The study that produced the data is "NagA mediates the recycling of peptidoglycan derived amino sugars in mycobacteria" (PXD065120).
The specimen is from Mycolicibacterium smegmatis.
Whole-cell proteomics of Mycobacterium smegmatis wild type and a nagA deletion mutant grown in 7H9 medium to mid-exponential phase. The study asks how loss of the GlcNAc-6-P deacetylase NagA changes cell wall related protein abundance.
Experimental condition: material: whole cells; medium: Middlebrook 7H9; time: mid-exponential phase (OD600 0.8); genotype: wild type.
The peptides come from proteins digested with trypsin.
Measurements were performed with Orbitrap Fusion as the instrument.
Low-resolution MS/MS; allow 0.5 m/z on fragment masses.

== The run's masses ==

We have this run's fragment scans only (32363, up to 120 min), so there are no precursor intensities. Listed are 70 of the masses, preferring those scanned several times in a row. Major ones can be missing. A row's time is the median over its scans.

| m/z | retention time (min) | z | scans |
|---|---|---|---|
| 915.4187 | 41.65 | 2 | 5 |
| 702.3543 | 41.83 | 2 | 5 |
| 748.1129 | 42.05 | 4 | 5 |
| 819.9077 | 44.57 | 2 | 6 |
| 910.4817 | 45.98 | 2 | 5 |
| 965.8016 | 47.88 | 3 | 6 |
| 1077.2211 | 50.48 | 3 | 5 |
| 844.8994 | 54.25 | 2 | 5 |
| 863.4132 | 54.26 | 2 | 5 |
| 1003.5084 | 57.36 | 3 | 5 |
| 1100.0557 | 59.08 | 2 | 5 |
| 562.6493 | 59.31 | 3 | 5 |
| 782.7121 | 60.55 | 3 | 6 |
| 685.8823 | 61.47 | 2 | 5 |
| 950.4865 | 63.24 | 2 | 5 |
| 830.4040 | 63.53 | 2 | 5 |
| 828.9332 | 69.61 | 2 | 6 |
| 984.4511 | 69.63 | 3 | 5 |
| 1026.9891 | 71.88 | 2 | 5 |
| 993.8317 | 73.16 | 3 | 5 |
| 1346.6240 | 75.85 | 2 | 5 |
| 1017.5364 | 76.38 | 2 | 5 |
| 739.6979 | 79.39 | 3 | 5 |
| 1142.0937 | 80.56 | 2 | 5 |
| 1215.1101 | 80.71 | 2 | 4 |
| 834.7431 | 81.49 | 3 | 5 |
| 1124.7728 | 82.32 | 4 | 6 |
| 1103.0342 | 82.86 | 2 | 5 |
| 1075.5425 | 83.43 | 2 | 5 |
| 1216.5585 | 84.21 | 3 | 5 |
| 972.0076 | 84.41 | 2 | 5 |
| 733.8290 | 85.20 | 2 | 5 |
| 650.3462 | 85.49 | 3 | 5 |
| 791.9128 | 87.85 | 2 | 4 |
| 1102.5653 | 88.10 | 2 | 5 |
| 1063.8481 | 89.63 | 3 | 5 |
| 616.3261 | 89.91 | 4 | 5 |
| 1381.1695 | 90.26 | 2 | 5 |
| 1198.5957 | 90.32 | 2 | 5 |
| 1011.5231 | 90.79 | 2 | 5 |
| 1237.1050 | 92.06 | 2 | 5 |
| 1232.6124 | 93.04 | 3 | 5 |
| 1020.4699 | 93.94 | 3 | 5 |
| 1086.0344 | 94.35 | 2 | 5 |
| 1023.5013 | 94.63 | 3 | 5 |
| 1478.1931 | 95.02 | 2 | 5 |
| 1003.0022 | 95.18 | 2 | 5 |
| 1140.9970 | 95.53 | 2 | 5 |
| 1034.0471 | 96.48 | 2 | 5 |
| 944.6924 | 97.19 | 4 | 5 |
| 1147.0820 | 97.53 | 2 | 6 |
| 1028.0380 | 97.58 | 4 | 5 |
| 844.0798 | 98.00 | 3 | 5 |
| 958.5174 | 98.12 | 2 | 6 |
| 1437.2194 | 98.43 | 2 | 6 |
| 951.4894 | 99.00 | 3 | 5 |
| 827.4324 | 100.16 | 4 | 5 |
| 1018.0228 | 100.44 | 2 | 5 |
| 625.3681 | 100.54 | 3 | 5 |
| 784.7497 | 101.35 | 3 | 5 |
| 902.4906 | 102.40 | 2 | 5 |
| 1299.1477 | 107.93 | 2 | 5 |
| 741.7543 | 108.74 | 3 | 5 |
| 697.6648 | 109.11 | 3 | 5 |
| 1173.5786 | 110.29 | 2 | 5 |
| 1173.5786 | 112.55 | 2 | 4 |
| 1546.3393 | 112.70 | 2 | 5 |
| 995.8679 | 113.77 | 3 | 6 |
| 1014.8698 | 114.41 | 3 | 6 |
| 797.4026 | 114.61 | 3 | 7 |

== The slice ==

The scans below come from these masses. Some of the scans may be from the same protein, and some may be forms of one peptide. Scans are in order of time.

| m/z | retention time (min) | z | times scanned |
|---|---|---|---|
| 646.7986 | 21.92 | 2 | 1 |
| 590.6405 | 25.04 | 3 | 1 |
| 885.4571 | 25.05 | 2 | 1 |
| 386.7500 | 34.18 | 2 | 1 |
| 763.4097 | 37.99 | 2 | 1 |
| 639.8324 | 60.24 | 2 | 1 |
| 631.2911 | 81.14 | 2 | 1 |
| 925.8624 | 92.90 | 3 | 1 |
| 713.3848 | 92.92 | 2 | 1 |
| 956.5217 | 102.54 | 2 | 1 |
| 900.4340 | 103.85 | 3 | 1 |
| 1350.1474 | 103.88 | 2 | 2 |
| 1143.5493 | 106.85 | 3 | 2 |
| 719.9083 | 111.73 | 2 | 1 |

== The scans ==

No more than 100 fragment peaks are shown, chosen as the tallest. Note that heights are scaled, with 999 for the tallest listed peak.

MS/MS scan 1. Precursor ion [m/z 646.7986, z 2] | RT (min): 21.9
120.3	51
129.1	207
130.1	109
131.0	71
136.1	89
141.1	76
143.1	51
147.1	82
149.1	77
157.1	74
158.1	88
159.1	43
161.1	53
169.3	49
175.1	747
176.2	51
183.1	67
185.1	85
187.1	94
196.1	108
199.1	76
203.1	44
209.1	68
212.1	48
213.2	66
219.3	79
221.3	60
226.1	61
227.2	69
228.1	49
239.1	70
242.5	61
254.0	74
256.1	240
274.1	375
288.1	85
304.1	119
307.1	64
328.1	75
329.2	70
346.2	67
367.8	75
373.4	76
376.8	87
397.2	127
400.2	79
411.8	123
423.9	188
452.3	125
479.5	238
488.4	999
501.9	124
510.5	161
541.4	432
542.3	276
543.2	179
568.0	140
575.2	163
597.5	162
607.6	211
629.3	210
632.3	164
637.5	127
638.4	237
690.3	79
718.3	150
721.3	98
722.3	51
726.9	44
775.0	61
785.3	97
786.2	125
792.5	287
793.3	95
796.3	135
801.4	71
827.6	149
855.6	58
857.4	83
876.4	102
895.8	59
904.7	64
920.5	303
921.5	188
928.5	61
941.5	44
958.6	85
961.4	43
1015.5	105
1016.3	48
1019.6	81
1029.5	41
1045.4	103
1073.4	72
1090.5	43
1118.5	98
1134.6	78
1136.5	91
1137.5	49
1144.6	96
Candidates:
  MADERDASIER (0.99)
Peak annotations:
| m/z | ion |
|---|---|
| 304.1 | y2+ |
| 575.2 | y5+ |
| 288.1 | y5++ |
| 423.9 | y7++ |
| 488.4 | y8++ |
| 203.1 | b2+ |
| 718.3 | b6+ |
| 876.4 | b8+ |
| 1118.5 | b10+ |
| 157.1 | y1-H2O+ |
| 158.1 | y1-NH3+ |
| 400.2 | y3-NH3+ |
| 1073.4 | y9-NH3+ |
| 1144.6 | y10-NH3+ |
| 185.1 | b2-H2O+ |
| 961.4 | a9+ |
| 175.1 | y1+ or a2+ |

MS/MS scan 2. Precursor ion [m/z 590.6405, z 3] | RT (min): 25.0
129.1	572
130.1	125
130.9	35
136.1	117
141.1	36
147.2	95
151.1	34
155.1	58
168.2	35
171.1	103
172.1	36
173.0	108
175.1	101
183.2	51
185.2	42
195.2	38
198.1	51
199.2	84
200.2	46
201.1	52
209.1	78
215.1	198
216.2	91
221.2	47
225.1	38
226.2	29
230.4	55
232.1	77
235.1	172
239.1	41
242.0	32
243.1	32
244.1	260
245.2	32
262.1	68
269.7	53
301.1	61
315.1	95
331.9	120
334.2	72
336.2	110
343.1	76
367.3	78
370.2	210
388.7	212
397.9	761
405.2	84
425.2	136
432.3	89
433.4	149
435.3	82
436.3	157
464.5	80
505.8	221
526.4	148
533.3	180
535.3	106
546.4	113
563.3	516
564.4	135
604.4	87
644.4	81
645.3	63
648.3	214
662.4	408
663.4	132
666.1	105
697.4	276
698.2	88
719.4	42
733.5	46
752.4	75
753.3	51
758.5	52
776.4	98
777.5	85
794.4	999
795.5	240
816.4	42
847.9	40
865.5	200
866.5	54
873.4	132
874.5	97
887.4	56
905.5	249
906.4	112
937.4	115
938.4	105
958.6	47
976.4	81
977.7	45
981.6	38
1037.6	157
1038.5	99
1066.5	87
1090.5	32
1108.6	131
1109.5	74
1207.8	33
Candidates:
  KTAYVVAGDAPGSKYDK (0.99)
Peak annotations:
| m/z | ion |
|---|---|
| 147.2 | y1+ |
| 262.1 | y2+ |
| 425.2 | y3+ |
| 697.4 | y6+ |
| 794.4 | y7+ |
| 397.9 | y7++ |
| 865.5 | y8+ |
| 433.4 | y8++ |
| 1037.6 | y10+ |
| 1108.6 | y11+ |
| 604.4 | y12++ |
| 301.1 | b3+ |
| 563.3 | b5+ |
| 662.4 | b6+ |
| 331.9 | b6++ |
| 733.5 | b7+ |
| 367.3 | b7++ |
| 905.5 | b9+ |
| 976.4 | b10+ |
| 129.1 | y1-H2O+ |
| 244.1 | y2-H2O+ |
| 776.4 | y7-H2O+ |
| 644.4 | b6-H2O+ |
| 436.3 | a4+ or y13+++ |
| 535.3 | y4-H2O+ or a5+ |
| 136.1 | imm Y |
| 564.4 | b5+ isotope |
| 663.4 | b6+ isotope |
| 698.2 | y6+ isotope |
| 795.5 | y7+ isotope |
| 866.5 | y8+ isotope |
| 906.4 | b9+ isotope |
| 1038.5 | y10+ isotope |
| 1109.5 | y11+ isotope |

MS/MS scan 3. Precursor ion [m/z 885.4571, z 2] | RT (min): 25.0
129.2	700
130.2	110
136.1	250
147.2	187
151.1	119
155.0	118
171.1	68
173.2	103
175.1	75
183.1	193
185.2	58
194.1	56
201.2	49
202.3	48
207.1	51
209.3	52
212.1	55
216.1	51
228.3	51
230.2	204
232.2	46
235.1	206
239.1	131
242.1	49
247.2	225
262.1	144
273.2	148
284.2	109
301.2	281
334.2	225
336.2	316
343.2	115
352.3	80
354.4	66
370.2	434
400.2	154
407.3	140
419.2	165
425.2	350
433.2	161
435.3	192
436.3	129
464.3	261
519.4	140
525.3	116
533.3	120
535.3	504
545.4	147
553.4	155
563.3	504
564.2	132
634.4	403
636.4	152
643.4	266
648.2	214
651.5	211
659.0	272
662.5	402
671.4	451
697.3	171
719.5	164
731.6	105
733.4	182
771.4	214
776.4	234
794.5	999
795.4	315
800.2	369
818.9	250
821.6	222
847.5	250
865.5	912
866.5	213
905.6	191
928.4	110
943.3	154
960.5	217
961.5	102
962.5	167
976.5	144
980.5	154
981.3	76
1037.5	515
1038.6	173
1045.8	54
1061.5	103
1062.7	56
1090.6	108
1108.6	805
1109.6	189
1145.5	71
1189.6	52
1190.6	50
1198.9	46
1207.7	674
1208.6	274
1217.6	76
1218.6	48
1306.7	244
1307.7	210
Same neutral mass as scan 2, in a different charge state and at about the same time. Recurring here: that scan's y1+, y2+, y3+, y6+, y7+, y8+, y10+ and y11+.
Candidates:
  KTAYVVAGDAPGSKYDK (0.99)
Peak annotations:
| m/z | ion |
|---|---|
| 147.2 | y1+ |
| 262.1 | y2+ |
| 425.2 | y3+ |
| 553.4 | y4+ |
| 697.3 | y6+ |
| 794.5 | y7+ |
| 865.5 | y8+ |
| 980.5 | y9+ |
| 1037.5 | y10+ |
| 519.4 | y10++ |
| 1108.6 | y11+ |
| 1207.7 | y12+ |
| 1306.7 | y13+ |
| 821.6 | y16++ |
| 230.2 | b2+ |
| 301.2 | b3+ |
| 464.3 | b4+ |
| 563.3 | b5+ |
| 662.5 | b6+ |
| 733.4 | b7+ |
| 905.6 | b9+ |
| 976.5 | b10+ |
| 1217.6 | b13+ |
| 129.2 | y1-H2O+ |
| 847.5 | y8-H2O+ |
| 962.5 | y9-H2O+ |
| 1090.6 | y11-H2O+ |
| 1189.6 | y12-H2O+ |
| 212.1 | b2-H2O+ |
| 284.2 | b3-NH3+ |
| 545.4 | b5-H2O+ |
| 273.2 | a3+ |
| 535.3 | a5+ or y4-H2O+ |
| 136.1 | imm Y |
| 564.2 | b5+ isotope |
| 795.4 | y7+ isotope |
| 866.5 | y8+ isotope |
| 981.3 | y9+ isotope |
| 1038.6 | y10+ isotope |
| 1109.6 | y11+ isotope |
| 1208.6 | y12+ isotope |
| 1218.6 | b13+ isotope |
| 1307.7 | y13+ isotope |

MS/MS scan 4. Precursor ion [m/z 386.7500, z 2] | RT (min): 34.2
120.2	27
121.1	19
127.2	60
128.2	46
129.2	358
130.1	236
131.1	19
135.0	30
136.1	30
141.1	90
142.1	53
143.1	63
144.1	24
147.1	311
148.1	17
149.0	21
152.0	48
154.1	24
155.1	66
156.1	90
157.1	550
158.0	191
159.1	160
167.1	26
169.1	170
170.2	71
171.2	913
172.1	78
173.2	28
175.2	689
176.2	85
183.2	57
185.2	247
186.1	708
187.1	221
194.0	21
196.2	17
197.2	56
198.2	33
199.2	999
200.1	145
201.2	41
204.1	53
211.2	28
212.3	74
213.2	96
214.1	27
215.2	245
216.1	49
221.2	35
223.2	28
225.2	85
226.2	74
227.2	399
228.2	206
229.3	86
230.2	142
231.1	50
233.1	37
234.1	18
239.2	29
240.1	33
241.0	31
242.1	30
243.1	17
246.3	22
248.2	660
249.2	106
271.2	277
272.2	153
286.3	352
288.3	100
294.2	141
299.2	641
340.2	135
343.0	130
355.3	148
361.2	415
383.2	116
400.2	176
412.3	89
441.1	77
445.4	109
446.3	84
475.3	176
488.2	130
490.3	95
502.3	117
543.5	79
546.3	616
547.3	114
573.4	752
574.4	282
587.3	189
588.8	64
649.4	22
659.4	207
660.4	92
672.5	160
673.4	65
Candidates:
  LLANLTK (0.99)
Peak annotations:
| m/z | ion |
|---|---|
| 147.1 | y1+ |
| 248.2 | y2+ |
| 361.2 | y3+ |
| 475.3 | y4+ |
| 546.3 | y5+ |
| 659.4 | y6+ |
| 227.2 | b2+ |
| 412.3 | b4+ |
| 129.2 | y1-H2O+ |
| 199.2 | a2+ |
| 547.3 | y5+ isotope |
| 660.4 | y6+ isotope |

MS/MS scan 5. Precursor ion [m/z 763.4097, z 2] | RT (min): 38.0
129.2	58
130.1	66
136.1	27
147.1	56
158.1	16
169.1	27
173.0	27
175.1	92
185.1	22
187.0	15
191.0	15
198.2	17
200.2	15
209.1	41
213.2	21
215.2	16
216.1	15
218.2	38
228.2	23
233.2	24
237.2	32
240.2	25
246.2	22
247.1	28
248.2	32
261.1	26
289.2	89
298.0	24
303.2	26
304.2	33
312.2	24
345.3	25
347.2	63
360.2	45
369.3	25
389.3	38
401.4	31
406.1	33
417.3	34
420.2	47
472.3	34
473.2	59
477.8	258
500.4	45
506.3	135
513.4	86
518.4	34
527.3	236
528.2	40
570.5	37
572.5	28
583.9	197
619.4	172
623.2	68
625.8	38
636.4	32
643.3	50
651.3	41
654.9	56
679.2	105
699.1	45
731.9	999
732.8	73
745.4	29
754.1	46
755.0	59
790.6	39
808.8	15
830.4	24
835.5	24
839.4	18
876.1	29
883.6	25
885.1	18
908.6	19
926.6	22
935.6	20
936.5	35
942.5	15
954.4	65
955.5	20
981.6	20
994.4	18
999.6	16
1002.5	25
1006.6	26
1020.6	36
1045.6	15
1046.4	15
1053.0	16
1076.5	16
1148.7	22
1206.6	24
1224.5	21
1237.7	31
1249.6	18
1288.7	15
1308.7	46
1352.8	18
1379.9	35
Candidates:
  RFSDHPVDVLAAAK (0.99)
Peak annotations:
| m/z | ion |
|---|---|
| 147.1 | y1+ |
| 218.2 | y2+ |
| 289.2 | y3+ |
| 360.2 | y4+ |
| 473.2 | y5+ |
| 572.5 | y6+ |
| 883.6 | y9+ |
| 1020.6 | y10+ |
| 304.2 | b2+ |
| 506.3 | b4+ |
| 643.3 | b5+ |
| 839.4 | b7+ |
| 954.4 | b8+ |
| 477.8 | b8++ |
| 527.3 | b9++ |
| 583.9 | b10++ |
| 1237.7 | b11+ |
| 619.4 | b11++ |
| 1308.7 | b12+ |
| 130.1 | y1-NH3+ |
| 200.2 | y2-H2O+ |
| 1002.5 | y10-H2O+ |
| 936.5 | b8-H2O+ |
| 1148.7 | b10-H2O+ |
| 955.5 | b8+ isotope |

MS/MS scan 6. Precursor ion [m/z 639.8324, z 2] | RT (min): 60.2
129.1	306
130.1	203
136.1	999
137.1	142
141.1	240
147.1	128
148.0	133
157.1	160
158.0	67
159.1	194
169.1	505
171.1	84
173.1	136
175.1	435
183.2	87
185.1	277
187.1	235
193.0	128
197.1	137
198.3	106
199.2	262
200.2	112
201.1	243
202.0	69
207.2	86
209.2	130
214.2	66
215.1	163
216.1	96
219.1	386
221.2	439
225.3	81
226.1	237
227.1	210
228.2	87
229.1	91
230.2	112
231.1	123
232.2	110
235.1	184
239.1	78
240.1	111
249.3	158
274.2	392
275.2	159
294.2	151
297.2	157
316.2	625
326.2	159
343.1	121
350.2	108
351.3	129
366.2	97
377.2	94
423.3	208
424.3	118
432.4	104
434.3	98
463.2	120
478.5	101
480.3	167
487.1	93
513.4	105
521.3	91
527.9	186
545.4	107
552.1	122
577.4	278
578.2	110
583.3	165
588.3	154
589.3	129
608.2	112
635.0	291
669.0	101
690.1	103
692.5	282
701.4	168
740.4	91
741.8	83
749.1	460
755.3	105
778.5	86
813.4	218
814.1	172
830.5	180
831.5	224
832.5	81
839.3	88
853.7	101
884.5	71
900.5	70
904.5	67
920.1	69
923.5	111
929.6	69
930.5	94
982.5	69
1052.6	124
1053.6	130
Candidates:
  LLEQGPPVEPAE (0.90)
Peak annotations:
| m/z | ion |
|---|---|
| 148.0 | y1+ |
| 219.1 | y2+ |
| 316.2 | y3+ |
| 923.5 | y9+ |
| 1052.6 | y10+ |
| 201.1 | y2-H2O+ |
| 209.2 | b2-H2O+ |
| 199.2 | a2+ |

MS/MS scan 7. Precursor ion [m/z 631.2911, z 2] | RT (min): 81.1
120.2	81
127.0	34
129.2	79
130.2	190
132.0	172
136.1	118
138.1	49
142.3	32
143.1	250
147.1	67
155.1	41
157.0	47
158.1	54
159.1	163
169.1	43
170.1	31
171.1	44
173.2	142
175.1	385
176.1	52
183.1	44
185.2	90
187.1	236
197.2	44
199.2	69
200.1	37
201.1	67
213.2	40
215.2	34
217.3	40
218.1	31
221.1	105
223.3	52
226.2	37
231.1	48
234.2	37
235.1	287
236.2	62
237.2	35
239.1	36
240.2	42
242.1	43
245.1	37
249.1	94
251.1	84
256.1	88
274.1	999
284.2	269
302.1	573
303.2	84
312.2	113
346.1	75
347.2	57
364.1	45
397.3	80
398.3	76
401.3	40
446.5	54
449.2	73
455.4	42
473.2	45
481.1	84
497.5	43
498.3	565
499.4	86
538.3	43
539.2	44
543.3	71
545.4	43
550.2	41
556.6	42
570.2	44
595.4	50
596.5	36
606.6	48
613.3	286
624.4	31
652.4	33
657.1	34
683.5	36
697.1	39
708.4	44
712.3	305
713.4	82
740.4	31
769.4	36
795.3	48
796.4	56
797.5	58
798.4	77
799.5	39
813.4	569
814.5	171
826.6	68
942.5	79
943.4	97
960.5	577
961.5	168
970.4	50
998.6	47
Candidates:
  DWFTVDWHR (0.99)
Peak annotations:
| m/z | ion |
|---|---|
| 175.1 | y1+ |
| 312.2 | y2+ |
| 498.3 | y3+ |
| 613.3 | y4+ |
| 712.3 | y5+ |
| 813.4 | y6+ |
| 960.5 | y7+ |
| 302.1 | b2+ |
| 449.2 | b3+ |
| 550.2 | b4+ |
| 158.1 | y1-NH3+ |
| 796.4 | y6-NH3+ |
| 942.5 | y7-H2O+ |
| 284.2 | b2-H2O+ |
| 274.1 | a2+ |
| 120.2 | imm F |
| 159.1 | imm W |
| 499.4 | y3+ isotope |
| 713.4 | y5+ isotope |
| 814.5 | y6+ isotope |
| 961.5 | y7+ isotope |

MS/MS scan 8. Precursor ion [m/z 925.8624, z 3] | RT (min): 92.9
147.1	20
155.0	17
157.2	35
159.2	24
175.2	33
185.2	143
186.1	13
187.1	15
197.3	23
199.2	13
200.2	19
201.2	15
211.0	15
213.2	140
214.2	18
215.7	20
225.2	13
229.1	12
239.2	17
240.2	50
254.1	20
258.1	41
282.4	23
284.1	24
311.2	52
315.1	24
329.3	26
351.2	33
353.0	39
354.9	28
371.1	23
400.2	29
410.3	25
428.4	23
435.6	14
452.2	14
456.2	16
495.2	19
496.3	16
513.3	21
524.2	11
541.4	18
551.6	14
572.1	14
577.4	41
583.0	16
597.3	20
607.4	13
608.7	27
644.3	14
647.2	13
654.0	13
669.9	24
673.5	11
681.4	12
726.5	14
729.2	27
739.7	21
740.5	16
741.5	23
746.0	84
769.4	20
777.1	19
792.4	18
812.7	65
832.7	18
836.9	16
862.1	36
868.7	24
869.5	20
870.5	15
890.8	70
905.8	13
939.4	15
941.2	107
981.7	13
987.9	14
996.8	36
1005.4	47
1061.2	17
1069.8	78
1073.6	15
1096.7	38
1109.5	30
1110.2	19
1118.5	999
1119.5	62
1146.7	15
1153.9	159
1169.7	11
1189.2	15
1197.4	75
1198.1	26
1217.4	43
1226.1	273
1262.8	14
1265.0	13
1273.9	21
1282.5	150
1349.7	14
Candidates:
  IVLGSAPEQTGVATLLLSRPPTNALTR (0.99)
Peak annotations:
| m/z | ion |
|---|---|
| 175.2 | y1+ |
| 812.7 | y15++ |
| 862.1 | y16++ |
| 890.8 | y17++ |
| 941.2 | y18++ |
| 1005.4 | y19++ |
| 1069.8 | y20++ |
| 1118.5 | y21++ |
| 746.0 | y21+++ |
| 1153.9 | y22++ |
| 1197.4 | y23++ |
| 1226.1 | y24++ |
| 1282.5 | y25++ |
| 213.2 | b2+ |
| 157.2 | y1-H2O+ |
| 185.2 | a2+ |

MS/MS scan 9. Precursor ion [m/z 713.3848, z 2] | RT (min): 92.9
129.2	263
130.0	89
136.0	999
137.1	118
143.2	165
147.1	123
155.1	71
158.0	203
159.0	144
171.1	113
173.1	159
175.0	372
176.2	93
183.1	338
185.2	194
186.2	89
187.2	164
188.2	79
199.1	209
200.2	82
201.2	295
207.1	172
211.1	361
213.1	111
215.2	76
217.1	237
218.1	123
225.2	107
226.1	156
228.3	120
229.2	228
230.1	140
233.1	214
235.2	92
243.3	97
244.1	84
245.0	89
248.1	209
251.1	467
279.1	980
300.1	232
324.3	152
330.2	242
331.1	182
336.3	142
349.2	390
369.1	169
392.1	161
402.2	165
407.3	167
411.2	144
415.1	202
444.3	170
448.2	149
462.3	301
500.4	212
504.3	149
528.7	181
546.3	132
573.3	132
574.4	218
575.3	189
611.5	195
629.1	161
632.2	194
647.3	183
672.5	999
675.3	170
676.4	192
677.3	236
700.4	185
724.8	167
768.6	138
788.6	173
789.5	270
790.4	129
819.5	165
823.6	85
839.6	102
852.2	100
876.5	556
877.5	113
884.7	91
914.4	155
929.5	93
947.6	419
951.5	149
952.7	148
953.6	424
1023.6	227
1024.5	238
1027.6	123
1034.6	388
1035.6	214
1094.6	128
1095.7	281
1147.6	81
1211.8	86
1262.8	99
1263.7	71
Candidates:
  YDLSAGFPLITTK (0.99)
Peak annotations:
| m/z | ion |
|---|---|
| 147.1 | y1+ |
| 248.1 | y2+ |
| 349.2 | y3+ |
| 462.3 | y4+ |
| 672.5 | y6+ |
| 819.5 | y7+ |
| 876.5 | y8+ |
| 947.6 | y9+ |
| 1034.6 | y10+ |
| 1147.6 | y11+ |
| 574.4 | y11++ |
| 1262.8 | y12+ |
| 279.1 | b2+ |
| 392.1 | b3+ |
| 129.2 | y1-H2O+ |
| 444.3 | y4-H2O+ |
| 929.5 | y9-H2O+ |
| 251.1 | a2+ |
| 877.5 | y8+ isotope |
| 1035.6 | y10+ isotope |
| 1263.7 | y12+ isotope |

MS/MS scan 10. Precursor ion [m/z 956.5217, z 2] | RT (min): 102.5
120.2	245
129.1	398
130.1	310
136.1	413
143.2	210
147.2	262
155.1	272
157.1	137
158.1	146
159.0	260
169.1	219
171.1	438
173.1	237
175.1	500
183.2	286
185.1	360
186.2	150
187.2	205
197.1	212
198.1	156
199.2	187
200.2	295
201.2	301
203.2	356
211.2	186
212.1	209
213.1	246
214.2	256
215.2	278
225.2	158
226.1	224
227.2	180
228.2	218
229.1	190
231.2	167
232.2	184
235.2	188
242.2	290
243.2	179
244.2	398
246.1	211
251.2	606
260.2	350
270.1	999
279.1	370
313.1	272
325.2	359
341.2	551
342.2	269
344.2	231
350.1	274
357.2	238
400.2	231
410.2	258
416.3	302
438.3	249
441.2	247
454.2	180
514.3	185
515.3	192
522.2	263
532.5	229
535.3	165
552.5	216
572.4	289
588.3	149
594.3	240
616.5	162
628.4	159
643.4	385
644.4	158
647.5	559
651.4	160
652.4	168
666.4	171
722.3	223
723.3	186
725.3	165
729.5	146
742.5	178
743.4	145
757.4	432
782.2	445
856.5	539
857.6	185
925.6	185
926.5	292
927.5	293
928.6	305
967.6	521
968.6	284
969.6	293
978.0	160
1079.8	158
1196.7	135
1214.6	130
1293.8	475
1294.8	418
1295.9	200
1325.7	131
Candidates:
  FMAPGDPGGLINVAGVGVLK (0.99)
Peak annotations:
| m/z | ion |
|---|---|
| 147.2 | y1+ |
| 260.2 | y2+ |
| 416.3 | y4+ |
| 515.3 | y5+ |
| 572.4 | y6+ |
| 643.4 | y7+ |
| 742.5 | y8+ |
| 856.5 | y9+ |
| 969.6 | y10+ |
| 1196.7 | y13+ |
| 1293.8 | y14+ |
| 647.5 | y14++ |
| 782.2 | y17++ |
| 279.1 | b2+ |
| 350.1 | b3+ |
| 129.1 | y1-H2O+ |
| 242.2 | y2-H2O+ |
| 341.2 | y3-H2O+ |
| 251.2 | a2+ |
| 644.4 | y7+ isotope |
| 857.6 | y9+ isotope |
| 1294.8 | y14+ isotope |

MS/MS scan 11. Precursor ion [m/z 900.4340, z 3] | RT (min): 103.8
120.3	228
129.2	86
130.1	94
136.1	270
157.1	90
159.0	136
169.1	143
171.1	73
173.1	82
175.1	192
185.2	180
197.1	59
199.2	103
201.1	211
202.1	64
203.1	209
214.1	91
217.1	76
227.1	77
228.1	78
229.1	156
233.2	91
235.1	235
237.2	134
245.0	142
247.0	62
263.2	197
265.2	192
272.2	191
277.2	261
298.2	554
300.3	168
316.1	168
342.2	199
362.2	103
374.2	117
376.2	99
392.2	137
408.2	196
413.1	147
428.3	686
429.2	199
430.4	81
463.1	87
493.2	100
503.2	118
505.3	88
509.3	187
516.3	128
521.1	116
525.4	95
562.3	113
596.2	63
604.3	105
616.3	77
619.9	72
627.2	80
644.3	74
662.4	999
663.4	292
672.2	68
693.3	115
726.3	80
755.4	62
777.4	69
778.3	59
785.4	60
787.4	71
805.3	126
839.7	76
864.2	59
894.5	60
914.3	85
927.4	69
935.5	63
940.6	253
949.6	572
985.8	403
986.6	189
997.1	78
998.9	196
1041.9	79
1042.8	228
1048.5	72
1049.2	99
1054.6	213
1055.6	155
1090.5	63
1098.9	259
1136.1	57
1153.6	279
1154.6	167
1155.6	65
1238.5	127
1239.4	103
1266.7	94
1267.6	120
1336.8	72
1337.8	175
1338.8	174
Candidates:
  DSIFDYTYEDIAIVNYDPHPAIK (0.99)
Peak annotations:
| m/z | ion |
|---|---|
| 428.3 | y4+ |
| 662.4 | y6+ |
| 777.4 | y7+ |
| 940.6 | y8+ |
| 1054.6 | y9+ |
| 1153.6 | y10+ |
| 1266.7 | y11+ |
| 1337.8 | y12+ |
| 203.1 | b2+ |
| 316.1 | b3+ |
| 129.2 | y1-H2O+ |
| 130.1 | y1-NH3+ |
| 185.2 | b2-H2O+ |
| 298.2 | b3-H2O+ |
| 175.1 | a2+ |
| 894.5 | p-H2O+++ |
| 120.3 | imm F |
| 136.1 | imm Y |
| 429.2 | y4+ isotope |
| 663.4 | y6+ isotope |
| 1055.6 | y9+ isotope |
| 1154.6 | y10+ isotope |
| 1338.8 | y12+ isotope |

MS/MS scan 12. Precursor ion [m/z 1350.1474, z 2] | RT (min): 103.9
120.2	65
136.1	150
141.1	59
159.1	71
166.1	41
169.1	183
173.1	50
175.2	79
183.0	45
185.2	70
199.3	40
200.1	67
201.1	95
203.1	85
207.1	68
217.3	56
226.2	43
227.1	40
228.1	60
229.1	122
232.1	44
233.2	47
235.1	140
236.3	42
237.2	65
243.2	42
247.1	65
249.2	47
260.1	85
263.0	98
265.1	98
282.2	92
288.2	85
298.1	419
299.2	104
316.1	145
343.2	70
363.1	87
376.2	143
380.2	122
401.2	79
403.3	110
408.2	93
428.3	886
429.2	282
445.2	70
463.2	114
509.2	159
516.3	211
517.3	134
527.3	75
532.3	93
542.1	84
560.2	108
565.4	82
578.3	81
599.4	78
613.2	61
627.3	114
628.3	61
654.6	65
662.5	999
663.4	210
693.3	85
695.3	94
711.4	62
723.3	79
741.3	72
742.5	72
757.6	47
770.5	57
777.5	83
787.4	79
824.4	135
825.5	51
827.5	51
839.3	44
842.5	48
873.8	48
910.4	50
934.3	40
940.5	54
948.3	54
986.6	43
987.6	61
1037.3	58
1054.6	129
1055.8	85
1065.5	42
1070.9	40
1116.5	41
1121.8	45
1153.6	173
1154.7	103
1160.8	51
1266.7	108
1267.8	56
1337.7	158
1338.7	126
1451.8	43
Same neutral mass as scan 11, in a different charge state and at about the same time. The peaks in common include scan 11's y4+, y6+, y7+, y8+, y9+, y10+, y11+ and y12+.
Candidates:
  DSIFDYTYEDIAIVNYDPHPAIK (0.99)
Peak annotations:
| m/z | ion |
|---|---|
| 260.1 | y2+ |
| 428.3 | y4+ |
| 565.4 | y5+ |
| 662.5 | y6+ |
| 777.5 | y7+ |
| 940.5 | y8+ |
| 1054.6 | y9+ |
| 1153.6 | y10+ |
| 1266.7 | y11+ |
| 1337.7 | y12+ |
| 203.1 | b2+ |
| 316.1 | b3+ |
| 463.2 | b4+ |
| 578.3 | b5+ |
| 741.3 | b6+ |
| 243.2 | y2-NH3+ |
| 185.2 | b2-H2O+ |
| 298.1 | b3-H2O+ |
| 445.2 | b4-H2O+ |
| 560.2 | b5-H2O+ |
| 723.3 | b6-H2O+ |
| 824.4 | b7-H2O+ |
| 1116.5 | b9-H2O+ |
| 175.2 | a2+ |
| 288.2 | a3+ |
| 120.2 | imm F |
| 136.1 | imm Y |
| 429.2 | y4+ isotope |
| 663.4 | y6+ isotope |
| 825.5 | b7-H2O+ isotope |
| 1055.8 | y9+ isotope |
| 1154.7 | y10+ isotope |
| 1267.8 | y11+ isotope |
| 1338.7 | y12+ isotope |

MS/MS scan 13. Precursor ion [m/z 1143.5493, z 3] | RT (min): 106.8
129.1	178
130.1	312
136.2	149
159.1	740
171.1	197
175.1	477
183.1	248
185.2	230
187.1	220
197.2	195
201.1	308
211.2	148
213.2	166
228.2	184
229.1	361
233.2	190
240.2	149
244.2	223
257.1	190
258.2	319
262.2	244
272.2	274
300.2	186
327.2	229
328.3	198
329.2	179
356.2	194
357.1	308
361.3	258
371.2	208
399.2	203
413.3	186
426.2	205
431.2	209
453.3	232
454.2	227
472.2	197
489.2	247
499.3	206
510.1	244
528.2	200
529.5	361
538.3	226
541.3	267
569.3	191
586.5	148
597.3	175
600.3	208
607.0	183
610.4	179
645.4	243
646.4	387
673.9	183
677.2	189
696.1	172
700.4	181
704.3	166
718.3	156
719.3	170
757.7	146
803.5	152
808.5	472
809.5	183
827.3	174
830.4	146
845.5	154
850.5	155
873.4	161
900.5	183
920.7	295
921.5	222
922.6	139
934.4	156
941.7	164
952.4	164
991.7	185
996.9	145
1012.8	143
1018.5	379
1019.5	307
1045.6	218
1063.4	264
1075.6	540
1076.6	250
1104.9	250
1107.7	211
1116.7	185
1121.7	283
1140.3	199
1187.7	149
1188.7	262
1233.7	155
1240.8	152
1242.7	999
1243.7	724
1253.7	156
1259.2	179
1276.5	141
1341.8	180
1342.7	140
Candidates:
  WLQEHGVTIWDEWASETGDLGPIYGVQWR (0.90)
Peak annotations:
| m/z | ion |
|---|---|
| 175.1 | y1+ |
| 361.3 | y2+ |
| 489.2 | y3+ |
| 645.4 | y5+ |
| 808.5 | y6+ |
| 921.5 | y7+ |
| 1018.5 | y8+ |
| 1075.6 | y9+ |
| 538.3 | y9++ |
| 1188.7 | y10+ |
| 300.2 | b2+ |
| 472.2 | y3-NH3+ |
| 934.4 | b8-NH3+ |
| 272.2 | a2+ |
| 136.2 | imm Y |
| 159.1 | imm W |
| 809.5 | y6+ isotope |
| 922.6 | y7+ isotope |
| 1019.5 | y8+ isotope |
| 1076.6 | y9+ isotope |

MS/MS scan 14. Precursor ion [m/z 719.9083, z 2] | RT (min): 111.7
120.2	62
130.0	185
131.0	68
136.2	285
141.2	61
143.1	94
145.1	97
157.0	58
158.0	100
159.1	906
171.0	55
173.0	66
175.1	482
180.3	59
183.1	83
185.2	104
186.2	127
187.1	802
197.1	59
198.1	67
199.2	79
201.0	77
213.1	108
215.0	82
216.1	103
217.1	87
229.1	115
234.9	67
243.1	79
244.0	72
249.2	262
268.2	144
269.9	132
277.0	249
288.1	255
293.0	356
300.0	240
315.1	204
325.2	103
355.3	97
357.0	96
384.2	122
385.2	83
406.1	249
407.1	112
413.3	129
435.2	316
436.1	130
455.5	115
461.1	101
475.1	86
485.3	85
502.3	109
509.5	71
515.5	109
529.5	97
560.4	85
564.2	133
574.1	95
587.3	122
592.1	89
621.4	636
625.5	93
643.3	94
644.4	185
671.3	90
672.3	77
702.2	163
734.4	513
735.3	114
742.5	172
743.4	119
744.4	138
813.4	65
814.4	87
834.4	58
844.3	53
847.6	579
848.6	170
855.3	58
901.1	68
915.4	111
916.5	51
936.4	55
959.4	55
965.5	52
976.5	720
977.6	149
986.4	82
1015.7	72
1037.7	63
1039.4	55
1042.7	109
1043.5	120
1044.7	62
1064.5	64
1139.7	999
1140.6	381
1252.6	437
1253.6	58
Candidates:
  SVIYELLWFLR (0.99)
Peak annotations:
| m/z | ion |
|---|---|
| 175.1 | y1+ |
| 288.1 | y2+ |
| 435.2 | y3+ |
| 621.4 | y4+ |
| 734.4 | y5+ |
| 847.6 | y6+ |
| 976.5 | y7+ |
| 1139.7 | y8+ |
| 1252.6 | y9+ |
| 187.1 | b2+ |
| 300.0 | b3+ |
| 157.0 | y1-H2O+ |
| 158.0 | y1-NH3+ |
| 120.2 | imm F |
| 136.2 | imm Y |
| 436.1 | y3+ isotope |
| 735.3 | y5+ isotope |
| 848.6 | y6+ isotope |
| 977.6 | y7+ isotope |
| 1140.6 | y8+ isotope |
| 1253.6 | y9+ isotope |

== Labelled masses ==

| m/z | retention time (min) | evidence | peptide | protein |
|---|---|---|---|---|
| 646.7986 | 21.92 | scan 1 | MADERDASIER | ligA |
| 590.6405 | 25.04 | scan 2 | KTAYVVAGDAPGSKYDK | ligA |
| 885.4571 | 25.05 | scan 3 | KTAYVVAGDAPGSKYDK | ligA |
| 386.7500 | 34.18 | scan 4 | LLANLTK | ligA |
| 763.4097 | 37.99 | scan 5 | RFSDHPVDVLAAAK | echA17 |
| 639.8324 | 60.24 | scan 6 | LLEQGPPVEPAE | ligA |
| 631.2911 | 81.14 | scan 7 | DWFTVDWHR | ligA |
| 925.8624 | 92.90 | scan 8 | IVLGSAPEQTGVATLLLSRPPTNALTR | echA17 |
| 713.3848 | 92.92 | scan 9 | YDLSAGFPLITTK | thyA |
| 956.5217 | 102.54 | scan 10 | FMAPGDPGGLINVAGVGVLK | Ferric iron-binding periplasmic protein of ABC transporter (A0QYF1) |
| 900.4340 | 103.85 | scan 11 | DSIFDYTYEDIAIVNYDPHPAIK | thyA |
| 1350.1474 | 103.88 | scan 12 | DSIFDYTYEDIAIVNYDPHPAIK | thyA |
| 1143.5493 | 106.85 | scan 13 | WLQEHGVTIWDEWASETGDLGPIYGVQWR | thyA |
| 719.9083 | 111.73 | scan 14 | SVIYELLWFLR | thyA |

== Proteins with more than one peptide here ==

- Scans 1, 2, 3, 4, 6 and 7: 5 peptides of DNA ligase A (ligA, A0QUW7). These scans cover residues 521-527, 587-595, 608-618, 657-673 and 690-701 of its 701 residues.
- Scans 5 and 8: 2 peptides of Probable enoyl-CoA hydratase EchA17 (echA17, I7FF54). These scans cover residues 7-33 and 200-213 of its 235 residues.
- Scans 9, 11, 12, 13 and 14: 4 peptides of Thymidylate synthase (thyA, A0QVR9). These scans cover residues 39-51, 57-67, 74-102 and 239-261 of its 266 residues.